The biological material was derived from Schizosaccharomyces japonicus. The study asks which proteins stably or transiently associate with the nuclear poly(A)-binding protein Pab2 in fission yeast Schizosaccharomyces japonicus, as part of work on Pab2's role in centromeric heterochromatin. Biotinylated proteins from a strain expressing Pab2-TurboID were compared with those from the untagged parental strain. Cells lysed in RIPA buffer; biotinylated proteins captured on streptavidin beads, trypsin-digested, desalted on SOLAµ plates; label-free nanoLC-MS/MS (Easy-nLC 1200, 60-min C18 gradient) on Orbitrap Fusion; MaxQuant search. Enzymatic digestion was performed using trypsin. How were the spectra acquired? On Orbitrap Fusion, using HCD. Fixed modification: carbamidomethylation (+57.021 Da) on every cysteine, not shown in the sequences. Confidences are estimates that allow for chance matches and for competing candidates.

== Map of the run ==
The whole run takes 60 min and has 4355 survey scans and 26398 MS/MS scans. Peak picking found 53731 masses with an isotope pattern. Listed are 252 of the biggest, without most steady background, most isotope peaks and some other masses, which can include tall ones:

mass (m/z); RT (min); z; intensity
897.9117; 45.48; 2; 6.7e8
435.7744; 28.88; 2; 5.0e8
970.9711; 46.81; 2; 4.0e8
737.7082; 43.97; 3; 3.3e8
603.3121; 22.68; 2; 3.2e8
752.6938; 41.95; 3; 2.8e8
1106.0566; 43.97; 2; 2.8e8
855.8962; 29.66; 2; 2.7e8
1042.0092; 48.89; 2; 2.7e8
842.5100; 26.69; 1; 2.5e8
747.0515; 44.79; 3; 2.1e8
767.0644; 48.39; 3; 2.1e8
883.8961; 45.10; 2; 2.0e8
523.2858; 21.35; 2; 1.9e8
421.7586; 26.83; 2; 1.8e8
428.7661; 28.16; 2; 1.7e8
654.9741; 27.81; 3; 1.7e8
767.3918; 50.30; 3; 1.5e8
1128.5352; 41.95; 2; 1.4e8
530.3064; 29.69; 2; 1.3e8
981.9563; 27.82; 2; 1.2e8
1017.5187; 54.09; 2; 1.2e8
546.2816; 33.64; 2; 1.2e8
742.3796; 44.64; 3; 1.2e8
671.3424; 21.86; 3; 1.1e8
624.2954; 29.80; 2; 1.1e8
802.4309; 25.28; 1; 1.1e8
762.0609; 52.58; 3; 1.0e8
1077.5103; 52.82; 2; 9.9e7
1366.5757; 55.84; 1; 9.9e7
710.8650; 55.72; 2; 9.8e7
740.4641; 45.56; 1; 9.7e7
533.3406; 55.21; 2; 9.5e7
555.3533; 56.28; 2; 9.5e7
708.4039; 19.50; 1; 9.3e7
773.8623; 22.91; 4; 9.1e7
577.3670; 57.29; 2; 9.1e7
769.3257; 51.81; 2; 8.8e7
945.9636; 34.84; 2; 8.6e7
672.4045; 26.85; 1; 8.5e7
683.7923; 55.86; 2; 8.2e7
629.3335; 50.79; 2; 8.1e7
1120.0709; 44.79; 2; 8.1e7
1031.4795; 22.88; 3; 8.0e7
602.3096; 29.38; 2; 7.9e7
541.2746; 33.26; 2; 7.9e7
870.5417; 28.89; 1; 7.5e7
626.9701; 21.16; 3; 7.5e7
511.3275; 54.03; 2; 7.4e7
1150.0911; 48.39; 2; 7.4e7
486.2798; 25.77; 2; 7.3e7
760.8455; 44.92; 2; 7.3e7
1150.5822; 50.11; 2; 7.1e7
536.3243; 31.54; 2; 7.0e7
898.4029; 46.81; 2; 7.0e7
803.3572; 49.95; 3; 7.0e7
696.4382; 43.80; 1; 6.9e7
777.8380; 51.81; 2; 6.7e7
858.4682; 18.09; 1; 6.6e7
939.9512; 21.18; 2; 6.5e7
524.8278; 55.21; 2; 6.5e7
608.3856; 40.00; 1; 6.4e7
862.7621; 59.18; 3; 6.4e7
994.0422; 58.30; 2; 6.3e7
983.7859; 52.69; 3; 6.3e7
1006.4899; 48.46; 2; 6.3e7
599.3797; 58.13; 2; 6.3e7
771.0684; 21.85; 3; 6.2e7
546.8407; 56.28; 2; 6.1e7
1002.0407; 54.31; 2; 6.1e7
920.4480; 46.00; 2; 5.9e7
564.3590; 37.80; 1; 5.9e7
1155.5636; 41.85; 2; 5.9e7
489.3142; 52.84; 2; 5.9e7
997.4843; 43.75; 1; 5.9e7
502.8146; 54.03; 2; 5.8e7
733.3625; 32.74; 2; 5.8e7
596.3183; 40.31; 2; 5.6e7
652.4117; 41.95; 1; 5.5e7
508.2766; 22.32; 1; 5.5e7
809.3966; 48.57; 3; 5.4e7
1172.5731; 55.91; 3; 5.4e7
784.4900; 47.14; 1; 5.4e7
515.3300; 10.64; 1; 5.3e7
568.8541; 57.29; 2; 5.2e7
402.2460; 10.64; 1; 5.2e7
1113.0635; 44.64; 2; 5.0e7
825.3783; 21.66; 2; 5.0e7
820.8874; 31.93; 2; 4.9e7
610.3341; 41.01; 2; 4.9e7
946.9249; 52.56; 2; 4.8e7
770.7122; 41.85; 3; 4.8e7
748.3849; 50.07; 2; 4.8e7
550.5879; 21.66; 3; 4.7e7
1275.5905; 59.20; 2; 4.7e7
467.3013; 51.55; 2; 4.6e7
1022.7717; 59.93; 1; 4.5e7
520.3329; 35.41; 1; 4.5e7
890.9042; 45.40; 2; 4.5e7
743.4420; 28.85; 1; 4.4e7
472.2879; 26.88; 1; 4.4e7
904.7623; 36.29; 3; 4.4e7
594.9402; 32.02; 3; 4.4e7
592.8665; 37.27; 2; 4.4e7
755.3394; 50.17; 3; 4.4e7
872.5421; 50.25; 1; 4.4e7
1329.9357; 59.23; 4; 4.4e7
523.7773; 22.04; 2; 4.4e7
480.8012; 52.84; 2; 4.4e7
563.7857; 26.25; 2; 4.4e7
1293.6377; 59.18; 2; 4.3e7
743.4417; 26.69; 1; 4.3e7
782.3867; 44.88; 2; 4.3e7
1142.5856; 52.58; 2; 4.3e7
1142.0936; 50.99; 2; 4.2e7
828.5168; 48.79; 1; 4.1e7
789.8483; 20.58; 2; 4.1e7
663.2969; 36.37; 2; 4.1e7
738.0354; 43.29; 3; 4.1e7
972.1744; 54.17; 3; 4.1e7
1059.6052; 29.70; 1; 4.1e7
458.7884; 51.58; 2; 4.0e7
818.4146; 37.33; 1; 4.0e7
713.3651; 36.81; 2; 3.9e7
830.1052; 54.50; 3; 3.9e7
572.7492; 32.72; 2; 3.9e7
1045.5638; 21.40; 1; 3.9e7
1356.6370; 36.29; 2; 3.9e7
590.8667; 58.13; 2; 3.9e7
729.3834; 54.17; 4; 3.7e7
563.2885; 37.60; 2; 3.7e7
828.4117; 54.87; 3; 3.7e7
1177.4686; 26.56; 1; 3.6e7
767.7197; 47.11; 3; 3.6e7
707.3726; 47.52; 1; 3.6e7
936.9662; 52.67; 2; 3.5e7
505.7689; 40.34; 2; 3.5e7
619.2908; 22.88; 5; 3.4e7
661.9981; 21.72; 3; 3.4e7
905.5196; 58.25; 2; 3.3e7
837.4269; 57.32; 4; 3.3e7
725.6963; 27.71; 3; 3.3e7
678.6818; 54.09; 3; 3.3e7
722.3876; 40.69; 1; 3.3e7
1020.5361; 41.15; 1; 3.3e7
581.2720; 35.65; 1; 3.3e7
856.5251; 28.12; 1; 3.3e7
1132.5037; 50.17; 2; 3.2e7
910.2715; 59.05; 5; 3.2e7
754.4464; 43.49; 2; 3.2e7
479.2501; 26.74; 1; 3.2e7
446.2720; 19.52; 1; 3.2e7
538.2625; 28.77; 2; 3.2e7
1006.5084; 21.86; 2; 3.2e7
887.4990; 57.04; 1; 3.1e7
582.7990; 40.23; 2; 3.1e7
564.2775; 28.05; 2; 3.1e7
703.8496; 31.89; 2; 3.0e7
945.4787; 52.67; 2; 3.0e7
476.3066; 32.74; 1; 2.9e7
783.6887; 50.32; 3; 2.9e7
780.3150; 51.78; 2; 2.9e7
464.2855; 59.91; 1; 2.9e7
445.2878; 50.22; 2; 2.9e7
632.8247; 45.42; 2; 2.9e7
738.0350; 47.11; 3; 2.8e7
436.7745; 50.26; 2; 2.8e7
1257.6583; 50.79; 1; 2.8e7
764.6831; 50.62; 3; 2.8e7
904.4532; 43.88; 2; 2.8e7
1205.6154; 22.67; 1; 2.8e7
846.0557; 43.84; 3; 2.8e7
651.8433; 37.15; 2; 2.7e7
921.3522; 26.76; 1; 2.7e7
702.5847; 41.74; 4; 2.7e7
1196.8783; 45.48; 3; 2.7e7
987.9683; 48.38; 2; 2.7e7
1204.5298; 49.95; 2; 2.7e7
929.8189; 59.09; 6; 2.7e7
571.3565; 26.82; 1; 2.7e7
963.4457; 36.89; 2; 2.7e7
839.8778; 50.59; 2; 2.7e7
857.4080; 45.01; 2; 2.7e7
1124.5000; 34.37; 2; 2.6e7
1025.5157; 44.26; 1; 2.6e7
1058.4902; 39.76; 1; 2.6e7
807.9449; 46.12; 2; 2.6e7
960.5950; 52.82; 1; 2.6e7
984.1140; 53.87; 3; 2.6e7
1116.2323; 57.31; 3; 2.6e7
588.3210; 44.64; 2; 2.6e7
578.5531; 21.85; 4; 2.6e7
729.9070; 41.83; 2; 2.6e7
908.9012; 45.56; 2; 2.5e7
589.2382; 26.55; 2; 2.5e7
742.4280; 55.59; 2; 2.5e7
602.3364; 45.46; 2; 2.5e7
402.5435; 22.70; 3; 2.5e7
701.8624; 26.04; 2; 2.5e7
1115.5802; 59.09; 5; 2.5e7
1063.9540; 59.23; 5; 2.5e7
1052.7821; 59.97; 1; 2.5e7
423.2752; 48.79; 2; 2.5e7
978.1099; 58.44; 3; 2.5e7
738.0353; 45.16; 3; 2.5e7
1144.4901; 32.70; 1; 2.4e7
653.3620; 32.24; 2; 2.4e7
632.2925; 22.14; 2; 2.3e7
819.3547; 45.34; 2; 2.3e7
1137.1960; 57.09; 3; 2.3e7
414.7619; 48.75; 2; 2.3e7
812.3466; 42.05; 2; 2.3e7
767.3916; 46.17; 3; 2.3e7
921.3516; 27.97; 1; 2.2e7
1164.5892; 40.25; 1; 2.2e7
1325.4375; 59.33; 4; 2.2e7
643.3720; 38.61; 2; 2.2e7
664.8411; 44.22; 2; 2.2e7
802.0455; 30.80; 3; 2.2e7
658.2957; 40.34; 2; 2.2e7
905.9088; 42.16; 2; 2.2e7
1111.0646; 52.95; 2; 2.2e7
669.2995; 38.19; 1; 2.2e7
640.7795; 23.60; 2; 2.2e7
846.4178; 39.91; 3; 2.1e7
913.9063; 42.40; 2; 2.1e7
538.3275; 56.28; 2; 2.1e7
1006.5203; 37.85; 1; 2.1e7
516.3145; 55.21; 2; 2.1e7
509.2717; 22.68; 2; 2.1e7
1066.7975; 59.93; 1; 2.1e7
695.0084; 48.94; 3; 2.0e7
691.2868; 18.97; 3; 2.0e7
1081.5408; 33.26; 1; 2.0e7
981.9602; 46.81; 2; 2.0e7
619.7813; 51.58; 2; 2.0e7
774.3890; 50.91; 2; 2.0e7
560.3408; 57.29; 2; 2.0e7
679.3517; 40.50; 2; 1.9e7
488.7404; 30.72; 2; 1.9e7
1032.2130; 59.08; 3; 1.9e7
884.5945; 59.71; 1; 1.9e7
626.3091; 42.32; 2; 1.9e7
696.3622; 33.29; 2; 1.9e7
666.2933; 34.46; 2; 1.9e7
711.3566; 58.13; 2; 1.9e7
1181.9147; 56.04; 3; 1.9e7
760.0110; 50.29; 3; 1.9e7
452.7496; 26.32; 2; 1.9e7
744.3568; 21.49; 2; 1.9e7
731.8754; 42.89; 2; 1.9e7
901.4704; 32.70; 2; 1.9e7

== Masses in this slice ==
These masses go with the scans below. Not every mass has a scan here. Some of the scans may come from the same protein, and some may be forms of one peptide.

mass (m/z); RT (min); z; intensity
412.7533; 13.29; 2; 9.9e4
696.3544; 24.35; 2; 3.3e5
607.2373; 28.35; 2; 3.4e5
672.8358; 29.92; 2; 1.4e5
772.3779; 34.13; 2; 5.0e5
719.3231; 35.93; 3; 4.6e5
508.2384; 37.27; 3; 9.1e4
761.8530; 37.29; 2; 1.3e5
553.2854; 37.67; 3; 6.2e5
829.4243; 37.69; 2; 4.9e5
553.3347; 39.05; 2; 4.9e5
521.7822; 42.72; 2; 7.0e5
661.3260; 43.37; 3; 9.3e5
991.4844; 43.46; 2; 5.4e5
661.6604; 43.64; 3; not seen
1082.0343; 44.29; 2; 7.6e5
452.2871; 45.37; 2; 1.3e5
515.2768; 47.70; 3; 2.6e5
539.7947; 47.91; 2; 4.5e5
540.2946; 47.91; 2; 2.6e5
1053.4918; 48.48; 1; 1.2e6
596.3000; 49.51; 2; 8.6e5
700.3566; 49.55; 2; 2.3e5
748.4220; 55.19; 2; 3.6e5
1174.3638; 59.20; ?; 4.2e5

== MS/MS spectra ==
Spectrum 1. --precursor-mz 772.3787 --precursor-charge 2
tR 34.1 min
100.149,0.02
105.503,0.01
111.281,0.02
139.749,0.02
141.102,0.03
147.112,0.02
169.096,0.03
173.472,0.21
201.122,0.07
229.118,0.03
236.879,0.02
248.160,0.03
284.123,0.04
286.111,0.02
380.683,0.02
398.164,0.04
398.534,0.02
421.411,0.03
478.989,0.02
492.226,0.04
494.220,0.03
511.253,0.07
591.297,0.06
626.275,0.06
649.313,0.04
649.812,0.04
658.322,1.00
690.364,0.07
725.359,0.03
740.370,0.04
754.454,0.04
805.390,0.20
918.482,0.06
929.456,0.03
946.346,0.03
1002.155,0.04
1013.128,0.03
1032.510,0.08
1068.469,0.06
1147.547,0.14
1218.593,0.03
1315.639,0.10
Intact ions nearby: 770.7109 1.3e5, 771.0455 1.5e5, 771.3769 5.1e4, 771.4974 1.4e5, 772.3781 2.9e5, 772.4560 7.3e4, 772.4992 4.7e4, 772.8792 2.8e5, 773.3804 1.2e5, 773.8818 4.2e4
Proposed peptide: EVPADNIDVVEDTK
Match confidence: almost certain
Competing matches: none
Assigned peaks:
141.10 → internal PA-CO
147.11 → y1
169.10 → internal PA
201.12 → a2
229.12 → b2
248.16 → y2
284.12 → internal PAD
398.16 → internal PADN
492.23 → y4
494.22 → b5-H2O
511.25 → internal PADNI
591.30 → y5
626.28 → b6
649.31 → y12-H2O^2
649.81 → y12-NH3^2
658.32 → y12^2
690.36 → y6
805.39 → y7
918.48 → y8
1032.51 → y9
1147.55 → y10
1218.59 → y11
1315.64 → y12

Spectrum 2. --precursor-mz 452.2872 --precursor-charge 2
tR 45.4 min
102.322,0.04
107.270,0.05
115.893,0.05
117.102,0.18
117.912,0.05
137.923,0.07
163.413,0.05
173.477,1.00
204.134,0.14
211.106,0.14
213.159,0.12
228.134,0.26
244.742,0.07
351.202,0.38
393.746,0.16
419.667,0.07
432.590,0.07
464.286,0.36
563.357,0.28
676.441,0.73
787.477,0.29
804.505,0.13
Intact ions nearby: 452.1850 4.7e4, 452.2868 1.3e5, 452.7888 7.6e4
Proposed peptide: VQLVLFGK
Match confidence: almost certain
Competing matches: none
Assigned peaks:
204.13 → y2
211.11 → b2-NH3
213.16 → internal LV
228.13 → b2
351.20 → y3
464.29 → y4
563.36 → y5
676.44 → y6
787.48 → y7-NH3
804.51 → y7

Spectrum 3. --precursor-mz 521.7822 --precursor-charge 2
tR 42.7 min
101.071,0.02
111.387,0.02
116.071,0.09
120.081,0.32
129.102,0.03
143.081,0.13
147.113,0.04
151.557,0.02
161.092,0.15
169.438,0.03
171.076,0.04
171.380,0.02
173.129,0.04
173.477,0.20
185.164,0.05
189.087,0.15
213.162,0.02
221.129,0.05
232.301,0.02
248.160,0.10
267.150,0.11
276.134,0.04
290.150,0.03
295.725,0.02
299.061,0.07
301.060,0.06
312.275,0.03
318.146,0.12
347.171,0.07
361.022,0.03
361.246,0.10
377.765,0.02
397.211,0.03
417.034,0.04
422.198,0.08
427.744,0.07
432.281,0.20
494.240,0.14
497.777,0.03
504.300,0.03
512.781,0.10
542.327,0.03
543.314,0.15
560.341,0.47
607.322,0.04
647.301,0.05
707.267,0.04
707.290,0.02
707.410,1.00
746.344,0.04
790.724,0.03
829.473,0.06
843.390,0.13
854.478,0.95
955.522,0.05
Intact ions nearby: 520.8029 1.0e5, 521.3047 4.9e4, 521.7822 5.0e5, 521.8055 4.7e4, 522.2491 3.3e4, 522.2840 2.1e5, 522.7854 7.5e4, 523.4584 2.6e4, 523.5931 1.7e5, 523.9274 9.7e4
Proposed peptide: STFFQAITK
Match confidence: almost certain
Competing matches: none
Assigned peaks:
101.07 → imm(Q)
120.08 → imm(F)
129.10 → y1-H2O
147.11 → y1
161.09 → a2
171.08 → b2-H2O
189.09 → b2
248.16 → y2
276.13 → internal FQ
318.15 → b3-H2O
347.17 → internal FQA
361.25 → y3
427.74 → y7^2
432.28 → y4
494.24 → internal FFQA
512.78 → prec-H2O^2
542.33 → y5-H2O
543.31 → y5-NH3
560.34 → y5
707.41 → y6
854.48 → y7
955.52 → y8

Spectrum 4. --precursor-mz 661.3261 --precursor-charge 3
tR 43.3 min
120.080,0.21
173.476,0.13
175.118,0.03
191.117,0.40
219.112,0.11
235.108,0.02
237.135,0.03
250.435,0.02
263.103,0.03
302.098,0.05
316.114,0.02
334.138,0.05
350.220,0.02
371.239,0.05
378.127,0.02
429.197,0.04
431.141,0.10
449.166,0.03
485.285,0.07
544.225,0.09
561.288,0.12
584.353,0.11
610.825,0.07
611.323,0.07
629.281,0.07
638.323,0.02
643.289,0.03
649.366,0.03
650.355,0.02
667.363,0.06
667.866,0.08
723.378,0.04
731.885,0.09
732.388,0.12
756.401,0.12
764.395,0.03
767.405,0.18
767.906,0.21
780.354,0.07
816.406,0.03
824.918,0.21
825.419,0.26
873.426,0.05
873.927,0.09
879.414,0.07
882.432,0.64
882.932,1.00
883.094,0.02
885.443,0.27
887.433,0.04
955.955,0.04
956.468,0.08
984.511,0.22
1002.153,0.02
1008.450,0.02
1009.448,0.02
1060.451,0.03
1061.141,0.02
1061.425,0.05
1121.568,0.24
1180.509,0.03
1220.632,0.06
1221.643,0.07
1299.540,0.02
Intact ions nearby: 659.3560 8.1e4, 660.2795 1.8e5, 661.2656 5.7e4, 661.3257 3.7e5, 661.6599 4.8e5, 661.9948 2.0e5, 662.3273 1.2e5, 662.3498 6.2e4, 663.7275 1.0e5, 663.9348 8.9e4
Proposed peptide: AFDDAEIVHVEGDVNPVR
Match confidence: almost certain
Competing matches: none
Assigned peaks:
120.08 → imm(F)
175.12 → y1
191.12 → a2
219.11 → b2
235.11 → internal FD-CO
237.14 → internal VH
263.10 → internal FD
302.10 → internal DDA
316.11 → internal DAE
334.14 → b3
350.22 → internal IVH
371.24 → y3
378.13 → internal FDD
429.20 → internal DAEI
431.14 → internal DDAE
449.17 → b4
485.29 → y4
561.29 → y10^2
584.35 → y5
610.83 → y11^2
611.32 → y11^2+i
667.36 → y12^2
667.87 → y12^2+i
723.38 → y13-NH3^2
731.89 → y13^2
732.39 → y13^2+i
756.40 → y7
767.41 → y14^2
767.91 → y14^2+i
816.41 → y15-NH3^2
824.92 → y15^2
825.42 → y15^2+i
873.43 → y16-H2O^2
873.93 → y16-NH3^2
882.43 → y16^2
882.93 → y16^2+i
885.44 → y8
955.96 → y17^2
984.51 → y9
1121.57 → y10
1220.63 → y11
1221.64 → y11+i

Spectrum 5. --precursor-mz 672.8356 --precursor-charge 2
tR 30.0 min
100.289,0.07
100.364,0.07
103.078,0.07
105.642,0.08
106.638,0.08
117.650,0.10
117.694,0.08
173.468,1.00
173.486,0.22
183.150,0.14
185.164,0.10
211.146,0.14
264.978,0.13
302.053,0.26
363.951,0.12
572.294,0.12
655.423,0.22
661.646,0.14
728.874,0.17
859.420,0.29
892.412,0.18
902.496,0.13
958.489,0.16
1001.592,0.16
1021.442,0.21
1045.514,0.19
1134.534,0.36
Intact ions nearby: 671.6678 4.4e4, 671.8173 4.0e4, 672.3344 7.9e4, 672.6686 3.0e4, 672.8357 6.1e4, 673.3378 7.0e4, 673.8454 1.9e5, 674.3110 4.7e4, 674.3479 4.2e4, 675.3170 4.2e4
Proposed peptide: (ac)-ASVSVSPNEVGEK
Match confidence: highly likely
Competing matches: PIIEDDDGTTIR (less likely)
The fragments do not clearly separate these candidates.
Assigned peaks for the first candidate:
859.42 → y8
958.49 → y9
1045.51 → y10

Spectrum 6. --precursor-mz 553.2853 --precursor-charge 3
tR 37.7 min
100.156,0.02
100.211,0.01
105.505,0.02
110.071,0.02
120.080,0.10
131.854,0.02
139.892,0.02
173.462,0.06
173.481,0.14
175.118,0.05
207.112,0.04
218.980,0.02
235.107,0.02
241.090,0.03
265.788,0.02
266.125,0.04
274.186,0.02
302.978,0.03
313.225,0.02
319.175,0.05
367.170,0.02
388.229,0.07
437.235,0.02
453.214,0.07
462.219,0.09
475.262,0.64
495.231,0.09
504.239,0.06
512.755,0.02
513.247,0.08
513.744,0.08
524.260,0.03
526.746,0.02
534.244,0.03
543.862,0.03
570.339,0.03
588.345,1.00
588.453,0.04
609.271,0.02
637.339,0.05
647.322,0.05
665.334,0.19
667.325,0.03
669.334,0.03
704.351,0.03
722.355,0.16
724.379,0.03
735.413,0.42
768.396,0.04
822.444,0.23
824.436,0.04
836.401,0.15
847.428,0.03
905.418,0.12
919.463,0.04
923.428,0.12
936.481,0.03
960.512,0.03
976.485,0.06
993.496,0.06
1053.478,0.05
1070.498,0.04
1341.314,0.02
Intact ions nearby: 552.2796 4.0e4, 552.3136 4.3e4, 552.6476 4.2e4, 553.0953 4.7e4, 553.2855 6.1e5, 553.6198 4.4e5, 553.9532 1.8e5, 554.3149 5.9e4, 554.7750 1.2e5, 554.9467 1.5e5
Proposed peptide: GAHTGAGLGNSFLSNVR
Match confidence: almost certain
Competing matches: none
Assigned peaks:
110.07 → imm(H)
120.08 → imm(F)
175.12 → y1
207.11 → internal SF-CO
235.11 → internal SF
266.13 → b3
274.19 → y2
367.17 → b4
388.23 → y3
453.21 → b11-H2O^2
462.22 → b11^2
475.26 → y4
495.23 → b6
526.75 → b12-H2O^2
534.24 → b7-H2O
570.34 → y5-H2O
588.35 → y5
637.34 → y13-H2O^2
647.32 → b8-H2O
665.33 → b8
704.35 → b9-H2O
722.36 → b9
735.41 → y6
822.44 → y7
836.40 → b10
905.42 → b11-H2O
919.46 → y8-NH3
923.43 → b11
936.48 → y8
976.49 → y9-NH3
1053.48 → b12-NH3
1070.50 → b12

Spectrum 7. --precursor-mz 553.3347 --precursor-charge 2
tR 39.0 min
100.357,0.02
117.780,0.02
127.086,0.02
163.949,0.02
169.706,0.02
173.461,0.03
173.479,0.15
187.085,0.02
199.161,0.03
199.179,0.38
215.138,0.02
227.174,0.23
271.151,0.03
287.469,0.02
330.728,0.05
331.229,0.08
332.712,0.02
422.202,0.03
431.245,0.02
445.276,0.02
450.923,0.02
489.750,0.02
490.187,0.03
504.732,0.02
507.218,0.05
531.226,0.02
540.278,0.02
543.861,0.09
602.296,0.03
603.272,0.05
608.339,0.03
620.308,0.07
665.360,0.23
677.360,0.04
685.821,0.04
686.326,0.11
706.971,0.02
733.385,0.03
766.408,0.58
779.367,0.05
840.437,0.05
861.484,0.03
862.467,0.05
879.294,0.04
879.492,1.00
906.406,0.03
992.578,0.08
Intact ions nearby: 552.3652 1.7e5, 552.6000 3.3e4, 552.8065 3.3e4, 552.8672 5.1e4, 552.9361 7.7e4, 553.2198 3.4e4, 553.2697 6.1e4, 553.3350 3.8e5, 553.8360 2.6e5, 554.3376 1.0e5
Proposed peptide: IIITGYNALK
Match confidence: almost certain
Competing matches: none
Assigned peaks:
199.18 → a2
215.14 → internal IT
227.17 → b2
431.25 → y8-H2O^2
445.28 → y4
608.34 → y5
665.36 → y6
766.41 → y7
861.48 → y8-H2O
862.47 → y8-NH3
879.49 → y8
992.58 → y9

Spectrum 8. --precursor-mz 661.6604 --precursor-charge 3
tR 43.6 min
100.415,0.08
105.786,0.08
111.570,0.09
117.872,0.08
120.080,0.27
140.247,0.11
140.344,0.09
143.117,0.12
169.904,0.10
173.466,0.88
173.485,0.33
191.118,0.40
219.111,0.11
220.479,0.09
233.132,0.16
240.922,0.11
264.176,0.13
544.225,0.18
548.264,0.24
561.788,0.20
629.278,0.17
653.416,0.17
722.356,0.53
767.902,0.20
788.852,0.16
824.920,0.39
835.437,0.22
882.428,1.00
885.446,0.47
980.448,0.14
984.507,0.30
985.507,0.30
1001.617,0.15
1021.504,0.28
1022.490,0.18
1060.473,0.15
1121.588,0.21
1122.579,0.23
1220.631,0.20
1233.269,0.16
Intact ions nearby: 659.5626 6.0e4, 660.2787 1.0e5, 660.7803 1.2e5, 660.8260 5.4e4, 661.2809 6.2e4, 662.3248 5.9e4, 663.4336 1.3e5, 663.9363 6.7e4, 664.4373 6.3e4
Proposed peptide: AFDDAEIVHVEGDVNPVR via the M+1 peak
Match confidence: highly likely
Competing matches: none
Assigned peaks:
120.08 → imm(F)
191.12 → a2
219.11 → b2
824.92 → y15^2
882.43 → y16^2
885.45 → y8
980.45 → b9-H2O
984.51 → y9
985.51 → y9+i
1121.59 → y10
1220.63 → y11

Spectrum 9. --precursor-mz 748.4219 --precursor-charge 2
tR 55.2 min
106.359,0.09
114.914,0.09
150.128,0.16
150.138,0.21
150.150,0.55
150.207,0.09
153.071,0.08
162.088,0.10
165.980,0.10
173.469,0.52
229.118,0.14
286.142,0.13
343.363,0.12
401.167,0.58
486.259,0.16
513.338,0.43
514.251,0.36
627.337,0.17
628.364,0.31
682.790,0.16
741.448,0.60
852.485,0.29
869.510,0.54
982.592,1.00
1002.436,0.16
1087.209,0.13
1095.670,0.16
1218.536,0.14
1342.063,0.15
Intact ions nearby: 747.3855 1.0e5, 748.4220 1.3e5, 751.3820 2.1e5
Proposed peptide: GDLDILQIDGPVLK
Match confidence: almost certain
Competing matches: none
Assigned peaks:
229.12 → internal DL
286.14 → b3
401.17 → b4
486.26 → a5
513.34 → y5
514.25 → b5
627.34 → b6
628.36 → y6
741.45 → y7
852.49 → y8-NH3
869.51 → y8
982.59 → y9
1095.67 → y10

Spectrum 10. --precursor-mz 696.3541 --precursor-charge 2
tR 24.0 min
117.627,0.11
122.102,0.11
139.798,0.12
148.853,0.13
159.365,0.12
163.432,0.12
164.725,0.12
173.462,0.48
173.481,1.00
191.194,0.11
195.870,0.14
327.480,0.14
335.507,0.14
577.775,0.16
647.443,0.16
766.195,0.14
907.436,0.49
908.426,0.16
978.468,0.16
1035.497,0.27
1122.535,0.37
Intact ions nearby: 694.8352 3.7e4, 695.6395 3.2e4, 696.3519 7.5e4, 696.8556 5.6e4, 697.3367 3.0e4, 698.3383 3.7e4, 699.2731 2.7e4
Proposed peptide: LGVSGAASADEVSTK
Match confidence: highly likely
Competing matches: none
Assigned peaks:
907.44 → y9
978.47 → y10
1035.50 → y11
1122.54 → y12

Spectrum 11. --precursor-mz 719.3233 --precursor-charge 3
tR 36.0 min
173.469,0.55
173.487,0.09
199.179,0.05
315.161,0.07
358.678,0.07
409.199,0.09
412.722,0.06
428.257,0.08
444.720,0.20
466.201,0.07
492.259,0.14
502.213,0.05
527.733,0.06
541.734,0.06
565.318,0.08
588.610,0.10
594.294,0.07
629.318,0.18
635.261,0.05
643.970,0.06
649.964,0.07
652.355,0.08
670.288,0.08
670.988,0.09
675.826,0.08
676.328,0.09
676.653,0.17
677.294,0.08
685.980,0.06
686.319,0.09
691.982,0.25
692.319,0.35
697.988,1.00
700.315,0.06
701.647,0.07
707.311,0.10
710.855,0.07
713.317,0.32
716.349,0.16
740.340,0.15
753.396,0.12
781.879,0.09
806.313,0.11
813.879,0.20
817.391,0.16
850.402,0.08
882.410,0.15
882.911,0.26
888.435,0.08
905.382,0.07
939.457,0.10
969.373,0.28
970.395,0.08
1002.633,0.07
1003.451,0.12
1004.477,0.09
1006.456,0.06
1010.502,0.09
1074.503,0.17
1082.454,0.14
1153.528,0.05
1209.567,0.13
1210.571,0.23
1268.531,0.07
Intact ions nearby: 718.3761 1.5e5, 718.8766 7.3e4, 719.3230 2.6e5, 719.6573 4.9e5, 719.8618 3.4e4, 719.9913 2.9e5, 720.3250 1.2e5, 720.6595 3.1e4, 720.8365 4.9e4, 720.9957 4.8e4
Proposed peptide: GSTM(ox)HFEYIADATSHGLM(ox)R
Match confidence: almost certain
Competing matches: none
Assigned peaks:
315.16 → y5^2
358.68 → y6^2
409.20 → y7^2
412.72 → y8-CH4SO^2
444.72 → y8^2
466.20 → b5-CH4SO
492.26 → y4
541.73 → b9^2
565.32 → y5-CH4SO
594.29 → y11^2
629.32 → y5
652.36 → y6-CH4SO
670.29 → b12^2
675.83 → y12^2
676.33 → y12^2+i
697.99 → prec-CH4SO^3
700.32 → y18^3
713.32 → prec-H2O^3
716.35 → y6
740.34 → y13^2
753.40 → y7-CH4SO
781.88 → y14-CH4SO^2
806.31 → b7
813.88 → y14^2
817.39 → y7
882.41 → y15^2
882.91 → y15^2+i
888.44 → y8
905.38 → b8-CH4SO
939.46 → y9-CH4SO
969.37 → b8
1003.45 → y9
1006.46 → y17^2
1010.50 → y10-CH4SO
1074.50 → y10
1082.45 → b9
1268.53 → b11

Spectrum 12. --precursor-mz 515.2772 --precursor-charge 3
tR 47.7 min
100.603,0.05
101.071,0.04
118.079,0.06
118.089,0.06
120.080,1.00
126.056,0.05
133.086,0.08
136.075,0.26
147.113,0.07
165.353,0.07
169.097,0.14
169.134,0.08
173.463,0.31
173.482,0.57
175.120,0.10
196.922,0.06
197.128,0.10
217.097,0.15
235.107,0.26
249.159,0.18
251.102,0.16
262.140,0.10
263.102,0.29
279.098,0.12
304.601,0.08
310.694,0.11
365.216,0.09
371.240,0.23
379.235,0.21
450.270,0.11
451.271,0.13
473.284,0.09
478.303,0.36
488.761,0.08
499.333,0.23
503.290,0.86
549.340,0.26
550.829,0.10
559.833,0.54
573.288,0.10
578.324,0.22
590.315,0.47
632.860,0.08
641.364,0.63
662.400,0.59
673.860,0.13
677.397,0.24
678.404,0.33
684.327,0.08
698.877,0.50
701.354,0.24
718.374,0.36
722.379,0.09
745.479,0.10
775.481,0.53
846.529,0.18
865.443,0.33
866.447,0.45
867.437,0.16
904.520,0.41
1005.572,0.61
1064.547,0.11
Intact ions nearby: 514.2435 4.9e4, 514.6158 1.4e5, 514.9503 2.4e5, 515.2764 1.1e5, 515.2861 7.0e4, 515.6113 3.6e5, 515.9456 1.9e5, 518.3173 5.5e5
Proposed peptide: FDYLTELYKPVR
Match confidence: almost certain
Competing matches: none
Assigned peaks:
120.08 → imm(F)
136.08 → imm(Y)
175.12 → y1
235.11 → a2
251.10 → internal DY-CO
263.10 → b2
279.10 → internal DY
371.24 → y3
499.33 → y4
503.29 → y8^2
550.83 → y9-H2O^2
559.83 → y9^2
641.36 → y10^2
662.40 → y5
698.88 → y11^2
775.48 → y6
904.52 → y7
1005.57 → y8
Probable co-eluting peptide: VPPAIAQFQNTLDK (3+), giving y1 147.11, b2 197.13, y2 262.14, b4 365.22, b5 478.30, b6 549.34, y5 590.32, b7 677.40, y6 718.37, y7 865.44

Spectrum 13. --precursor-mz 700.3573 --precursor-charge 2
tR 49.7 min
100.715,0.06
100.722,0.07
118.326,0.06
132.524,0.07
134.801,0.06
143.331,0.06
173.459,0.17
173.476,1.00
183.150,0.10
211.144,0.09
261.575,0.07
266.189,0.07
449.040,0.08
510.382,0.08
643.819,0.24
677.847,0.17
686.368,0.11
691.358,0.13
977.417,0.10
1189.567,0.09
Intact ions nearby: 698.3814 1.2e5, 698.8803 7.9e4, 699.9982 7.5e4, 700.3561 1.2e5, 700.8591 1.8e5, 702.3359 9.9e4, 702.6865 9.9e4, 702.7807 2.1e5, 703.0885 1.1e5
Proposed peptide: unknown

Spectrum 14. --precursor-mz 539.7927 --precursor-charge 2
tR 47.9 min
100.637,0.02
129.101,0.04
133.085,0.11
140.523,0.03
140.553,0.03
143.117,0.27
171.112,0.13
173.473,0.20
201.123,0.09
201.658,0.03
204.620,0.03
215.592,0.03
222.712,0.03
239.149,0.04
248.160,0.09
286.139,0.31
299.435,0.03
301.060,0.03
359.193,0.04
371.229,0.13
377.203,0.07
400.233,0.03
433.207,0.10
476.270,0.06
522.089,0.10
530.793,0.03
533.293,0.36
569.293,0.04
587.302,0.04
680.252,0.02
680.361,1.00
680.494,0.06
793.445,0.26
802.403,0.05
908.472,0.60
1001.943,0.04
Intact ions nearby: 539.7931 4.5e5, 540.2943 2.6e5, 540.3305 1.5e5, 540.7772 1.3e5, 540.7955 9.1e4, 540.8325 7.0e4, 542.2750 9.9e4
Proposed peptide: GLDIFGVETK
Match confidence: almost certain
Competing matches: none
Assigned peaks:
129.10 → y1-H2O
143.12 → a2
171.11 → b2
248.16 → y2
286.14 → b3
359.19 → y3-H2O
377.20 → y3
433.21 → internal DIFG
476.27 → y4
533.29 → y5
680.36 → y6
793.45 → y7
908.47 → y8

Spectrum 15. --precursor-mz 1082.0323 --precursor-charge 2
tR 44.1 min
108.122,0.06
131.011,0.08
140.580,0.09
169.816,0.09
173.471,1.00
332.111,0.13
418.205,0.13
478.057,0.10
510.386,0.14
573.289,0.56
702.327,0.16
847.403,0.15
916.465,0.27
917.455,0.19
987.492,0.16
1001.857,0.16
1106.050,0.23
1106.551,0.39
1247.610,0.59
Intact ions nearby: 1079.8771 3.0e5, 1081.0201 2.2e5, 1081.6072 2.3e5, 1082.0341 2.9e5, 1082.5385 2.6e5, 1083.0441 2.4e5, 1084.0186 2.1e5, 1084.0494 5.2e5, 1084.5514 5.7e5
Proposed peptide: SVLGNPANYPYATIEPEEAK
Match confidence: highly likely
Competing matches: none
Assigned peaks:
573.29 → y5
702.33 → y6
916.47 → b9
987.49 → y9
1247.61 → b12

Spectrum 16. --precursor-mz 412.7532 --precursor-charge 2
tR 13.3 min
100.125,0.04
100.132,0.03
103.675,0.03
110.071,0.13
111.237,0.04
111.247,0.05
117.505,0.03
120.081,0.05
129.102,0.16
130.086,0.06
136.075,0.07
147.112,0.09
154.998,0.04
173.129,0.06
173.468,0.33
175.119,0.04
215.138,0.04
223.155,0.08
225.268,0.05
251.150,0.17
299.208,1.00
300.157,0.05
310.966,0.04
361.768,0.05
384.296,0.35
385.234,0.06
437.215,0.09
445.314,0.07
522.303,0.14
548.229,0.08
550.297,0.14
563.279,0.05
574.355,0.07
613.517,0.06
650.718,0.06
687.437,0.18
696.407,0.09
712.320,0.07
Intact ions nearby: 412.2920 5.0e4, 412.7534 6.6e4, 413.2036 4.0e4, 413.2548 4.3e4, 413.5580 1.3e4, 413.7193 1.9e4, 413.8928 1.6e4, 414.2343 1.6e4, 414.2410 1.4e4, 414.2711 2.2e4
Proposed peptide: HLEGLKK
Match confidence: highly likely
Competing matches: none
Assigned peaks:
110.07 → imm(H)
129.10 → y1-H2O
130.09 → y1-NH3
147.11 → y1
223.16 → a2
251.15 → b2
299.21 → internal GLK
300.16 → internal LEG
437.22 → b4
445.31 → y4
522.30 → a5
550.30 → b5
574.36 → y5
687.44 → y6

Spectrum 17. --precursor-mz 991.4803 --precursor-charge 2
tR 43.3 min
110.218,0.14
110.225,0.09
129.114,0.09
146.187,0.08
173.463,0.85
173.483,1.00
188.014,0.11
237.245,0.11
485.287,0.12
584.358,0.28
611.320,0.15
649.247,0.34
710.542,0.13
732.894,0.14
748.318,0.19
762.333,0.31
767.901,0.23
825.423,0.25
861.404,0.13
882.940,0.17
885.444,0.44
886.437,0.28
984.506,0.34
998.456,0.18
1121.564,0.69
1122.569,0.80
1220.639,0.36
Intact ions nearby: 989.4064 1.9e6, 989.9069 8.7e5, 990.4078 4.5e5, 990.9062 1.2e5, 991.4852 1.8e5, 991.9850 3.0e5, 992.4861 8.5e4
Same neutral mass as scan 4, at another charge and at about the same time. Recurring here: scan 4's y4, y5, y8, y9, y10 and y11.
Proposed peptide: AFDDAEIVHVEGDVNPVR
Match confidence: highly likely
Competing matches: none
Assigned peaks:
129.11 → imm(R)
485.29 → y4
584.36 → y5
649.25 → b6
762.33 → b7
861.40 → b8
885.44 → y8
984.51 → y9
998.46 → b9
1121.56 → y10
1122.57 → y10+i
1220.64 → y11

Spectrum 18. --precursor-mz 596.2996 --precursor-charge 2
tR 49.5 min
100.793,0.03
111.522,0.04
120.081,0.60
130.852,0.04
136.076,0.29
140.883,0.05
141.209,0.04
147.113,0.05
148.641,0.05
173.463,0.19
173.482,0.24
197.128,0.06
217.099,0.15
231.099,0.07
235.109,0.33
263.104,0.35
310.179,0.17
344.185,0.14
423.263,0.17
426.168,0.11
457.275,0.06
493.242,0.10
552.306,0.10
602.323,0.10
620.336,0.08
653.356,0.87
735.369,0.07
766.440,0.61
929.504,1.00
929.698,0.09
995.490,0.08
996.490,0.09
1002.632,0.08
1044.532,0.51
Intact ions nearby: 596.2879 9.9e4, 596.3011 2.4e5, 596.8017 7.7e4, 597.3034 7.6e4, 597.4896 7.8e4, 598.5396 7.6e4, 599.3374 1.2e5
Relative to scan 12, this peptide measures about 352.23 Da lighter. Shared peaks include that scan's b2. Moved by the same mass: scan 12's y4 to 147.11 (y1 here), y5 to 310.18 (y2 here), y6 to 423.26 (y3 here), y7 to 552.31 (y4 here), y8 to 653.36 (y5 here).
Proposed peptide: FDYLTELYK
Match confidence: almost certain
Competing matches: none
Assigned peaks:
120.08 → imm(F)
136.08 → imm(Y)
147.11 → y1
231.10 → internal TE
235.11 → a2
263.10 → b2
310.18 → y2
344.19 → internal LTE
423.26 → y3
426.17 → b3
552.31 → y4
653.36 → y5
766.44 → y6
929.50 → y7
1044.53 → y8

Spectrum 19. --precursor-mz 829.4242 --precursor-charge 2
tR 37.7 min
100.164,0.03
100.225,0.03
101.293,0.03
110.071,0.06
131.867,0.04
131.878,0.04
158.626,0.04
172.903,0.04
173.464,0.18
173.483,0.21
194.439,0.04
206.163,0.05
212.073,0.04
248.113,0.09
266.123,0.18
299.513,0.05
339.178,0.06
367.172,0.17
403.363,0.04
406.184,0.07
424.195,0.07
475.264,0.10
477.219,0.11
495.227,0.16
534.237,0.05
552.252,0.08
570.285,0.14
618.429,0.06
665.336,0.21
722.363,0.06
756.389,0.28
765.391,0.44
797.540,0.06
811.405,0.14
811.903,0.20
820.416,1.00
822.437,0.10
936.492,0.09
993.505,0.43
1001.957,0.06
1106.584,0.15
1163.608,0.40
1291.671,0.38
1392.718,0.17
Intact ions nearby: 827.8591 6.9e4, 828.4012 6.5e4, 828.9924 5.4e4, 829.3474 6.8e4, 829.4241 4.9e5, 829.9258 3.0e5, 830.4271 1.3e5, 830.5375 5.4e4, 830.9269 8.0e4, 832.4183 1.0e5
The same neutral mass as scan 6, in a different charge state and at about the same time. Shared peaks include scan 6's b3, b4, b6, b8, b9, y4, y7 and y8.
Proposed peptide: GAHTGAGLGNSFLSNVR
Match confidence: almost certain
Competing matches: none
Assigned peaks:
110.07 → imm(H)
248.11 → b3-H2O
266.12 → b3
339.18 → a4
367.17 → b4
406.18 → b5-H2O
424.20 → b5
475.26 → y4
477.22 → b6-H2O
495.23 → b6
534.24 → b7-H2O
552.25 → b7
665.34 → b8
722.36 → b9
756.39 → y15-H2O^2
765.39 → y15^2
820.42 → prec-H2O^2
822.44 → y7
936.49 → y8
993.51 → y9
1106.58 → y10
1163.61 → y11
1291.67 → y13
1392.72 → y14

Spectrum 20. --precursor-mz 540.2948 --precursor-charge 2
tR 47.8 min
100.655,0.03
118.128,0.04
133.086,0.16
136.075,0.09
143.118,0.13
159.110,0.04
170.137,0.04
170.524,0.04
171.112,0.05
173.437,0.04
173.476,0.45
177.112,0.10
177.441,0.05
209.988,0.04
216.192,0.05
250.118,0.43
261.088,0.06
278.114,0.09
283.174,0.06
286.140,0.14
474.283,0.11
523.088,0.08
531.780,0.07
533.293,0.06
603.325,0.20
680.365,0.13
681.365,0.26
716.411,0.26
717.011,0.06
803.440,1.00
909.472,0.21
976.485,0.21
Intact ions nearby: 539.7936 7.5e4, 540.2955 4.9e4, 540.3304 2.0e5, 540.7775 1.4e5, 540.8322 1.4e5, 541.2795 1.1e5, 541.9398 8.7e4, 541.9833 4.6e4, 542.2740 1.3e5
Proposed peptide: GLDIFGVETK via the M+1 peak
Match confidence: highly likely
Competing matches: none
Assigned peaks:
143.12 → a2
171.11 → b2
286.14 → b3
533.29 → y5
603.33 → b6
680.37 → y6
681.37 → y6+i

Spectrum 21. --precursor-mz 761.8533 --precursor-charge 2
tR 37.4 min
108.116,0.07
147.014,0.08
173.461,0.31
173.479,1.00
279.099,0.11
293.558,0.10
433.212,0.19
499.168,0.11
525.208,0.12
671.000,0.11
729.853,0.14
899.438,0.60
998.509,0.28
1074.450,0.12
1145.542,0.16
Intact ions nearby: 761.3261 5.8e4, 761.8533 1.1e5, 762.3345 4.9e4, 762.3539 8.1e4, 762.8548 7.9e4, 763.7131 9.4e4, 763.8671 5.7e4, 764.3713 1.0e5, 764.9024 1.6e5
Proposed peptide: DYVM(ox)VSGDVAHWK
Match confidence: highly likely
Competing matches: none
Assigned peaks:
279.10 → b2
433.21 → internal VM(ox)VS
525.21 → b4
729.85 → prec-CH4SO^2
899.44 → y8
998.51 → y9
1145.54 → y10

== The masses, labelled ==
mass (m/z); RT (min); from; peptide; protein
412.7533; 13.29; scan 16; HLEGLKK; Obg-like ATPase 1 (B6K7Z9)
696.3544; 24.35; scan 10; LGVSGAASADEVSTK; tma22
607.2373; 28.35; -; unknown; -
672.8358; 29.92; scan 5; (ac)-ASVSVSPNEVGEK; anc1
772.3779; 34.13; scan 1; EVPADNIDVVEDTK; tma22
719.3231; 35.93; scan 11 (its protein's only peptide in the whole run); GSTM(ox)HFEYIADATSHGLM(ox)R; rib4 (rests on one peptide)
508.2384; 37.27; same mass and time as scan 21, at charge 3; DYVM(ox)VSGDVAHWK; Obg-like ATPase 1 (B6K7Z9)
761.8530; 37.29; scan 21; DYVM(ox)VSGDVAHWK; Obg-like ATPase 1 (B6K7Z9)
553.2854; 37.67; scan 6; GAHTGAGLGNSFLSNVR; Obg-like ATPase 1 (B6K7Z9)
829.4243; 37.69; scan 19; GAHTGAGLGNSFLSNVR; Obg-like ATPase 1 (B6K7Z9)
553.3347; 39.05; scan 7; IIITGYNALK; Obg-like ATPase 1 (B6K7Z9)
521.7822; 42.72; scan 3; STFFQAITK; Obg-like ATPase 1 (B6K7Z9)
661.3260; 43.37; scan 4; AFDDAEIVHVEGDVNPVR; Obg-like ATPase 1 (B6K7Z9)
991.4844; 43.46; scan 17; AFDDAEIVHVEGDVNPVR; Obg-like ATPase 1 (B6K7Z9)
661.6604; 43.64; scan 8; AFDDAEIVHVEGDVNPVR via the M+1 peak; Obg-like ATPase 1 (B6K7Z9)
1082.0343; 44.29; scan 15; SVLGNPANYPYATIEPEEAK; Obg-like ATPase 1 (B6K7Z9)
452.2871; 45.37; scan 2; VQLVLFGK; anc1
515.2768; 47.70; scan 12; FDYLTELYKPVR; Obg-like ATPase 1 (B6K7Z9)
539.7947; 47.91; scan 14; GLDIFGVETK; tma22
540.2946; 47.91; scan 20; GLDIFGVETK via the M+1 peak; tma22
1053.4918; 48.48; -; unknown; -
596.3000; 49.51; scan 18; FDYLTELYK; Obg-like ATPase 1 (B6K7Z9)
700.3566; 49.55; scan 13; unknown; -
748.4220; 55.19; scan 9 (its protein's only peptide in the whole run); GDLDILQIDGPVLK; met16 (rests on one peptide)
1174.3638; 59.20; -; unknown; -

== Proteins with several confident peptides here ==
- Scans 1, 10, 14 and 20: 3 peptides of Translation machinery-associated protein 22 (tma22, B6JY28). These scans cover residues 63-77, 112-121 and 167-180 of its 184 residues.
- Scans 2 and 5: 2 peptides of ADP/ATP translocase (anc1, B6JZL0). These scans cover residues 2-14 and 306-313 of its 315 residues.
- Scans 3, 4, 6, 7, 8, 12, 15, 16, 17, 18, 19 and 21: 9 peptides of Obg-like ATPase 1 (SJAG_04874, B6K7Z9). These scans cover residues 34-62, 70-81, 98-114, 125-142, 162-168, 297-306 and 376-388 of its 392 residues.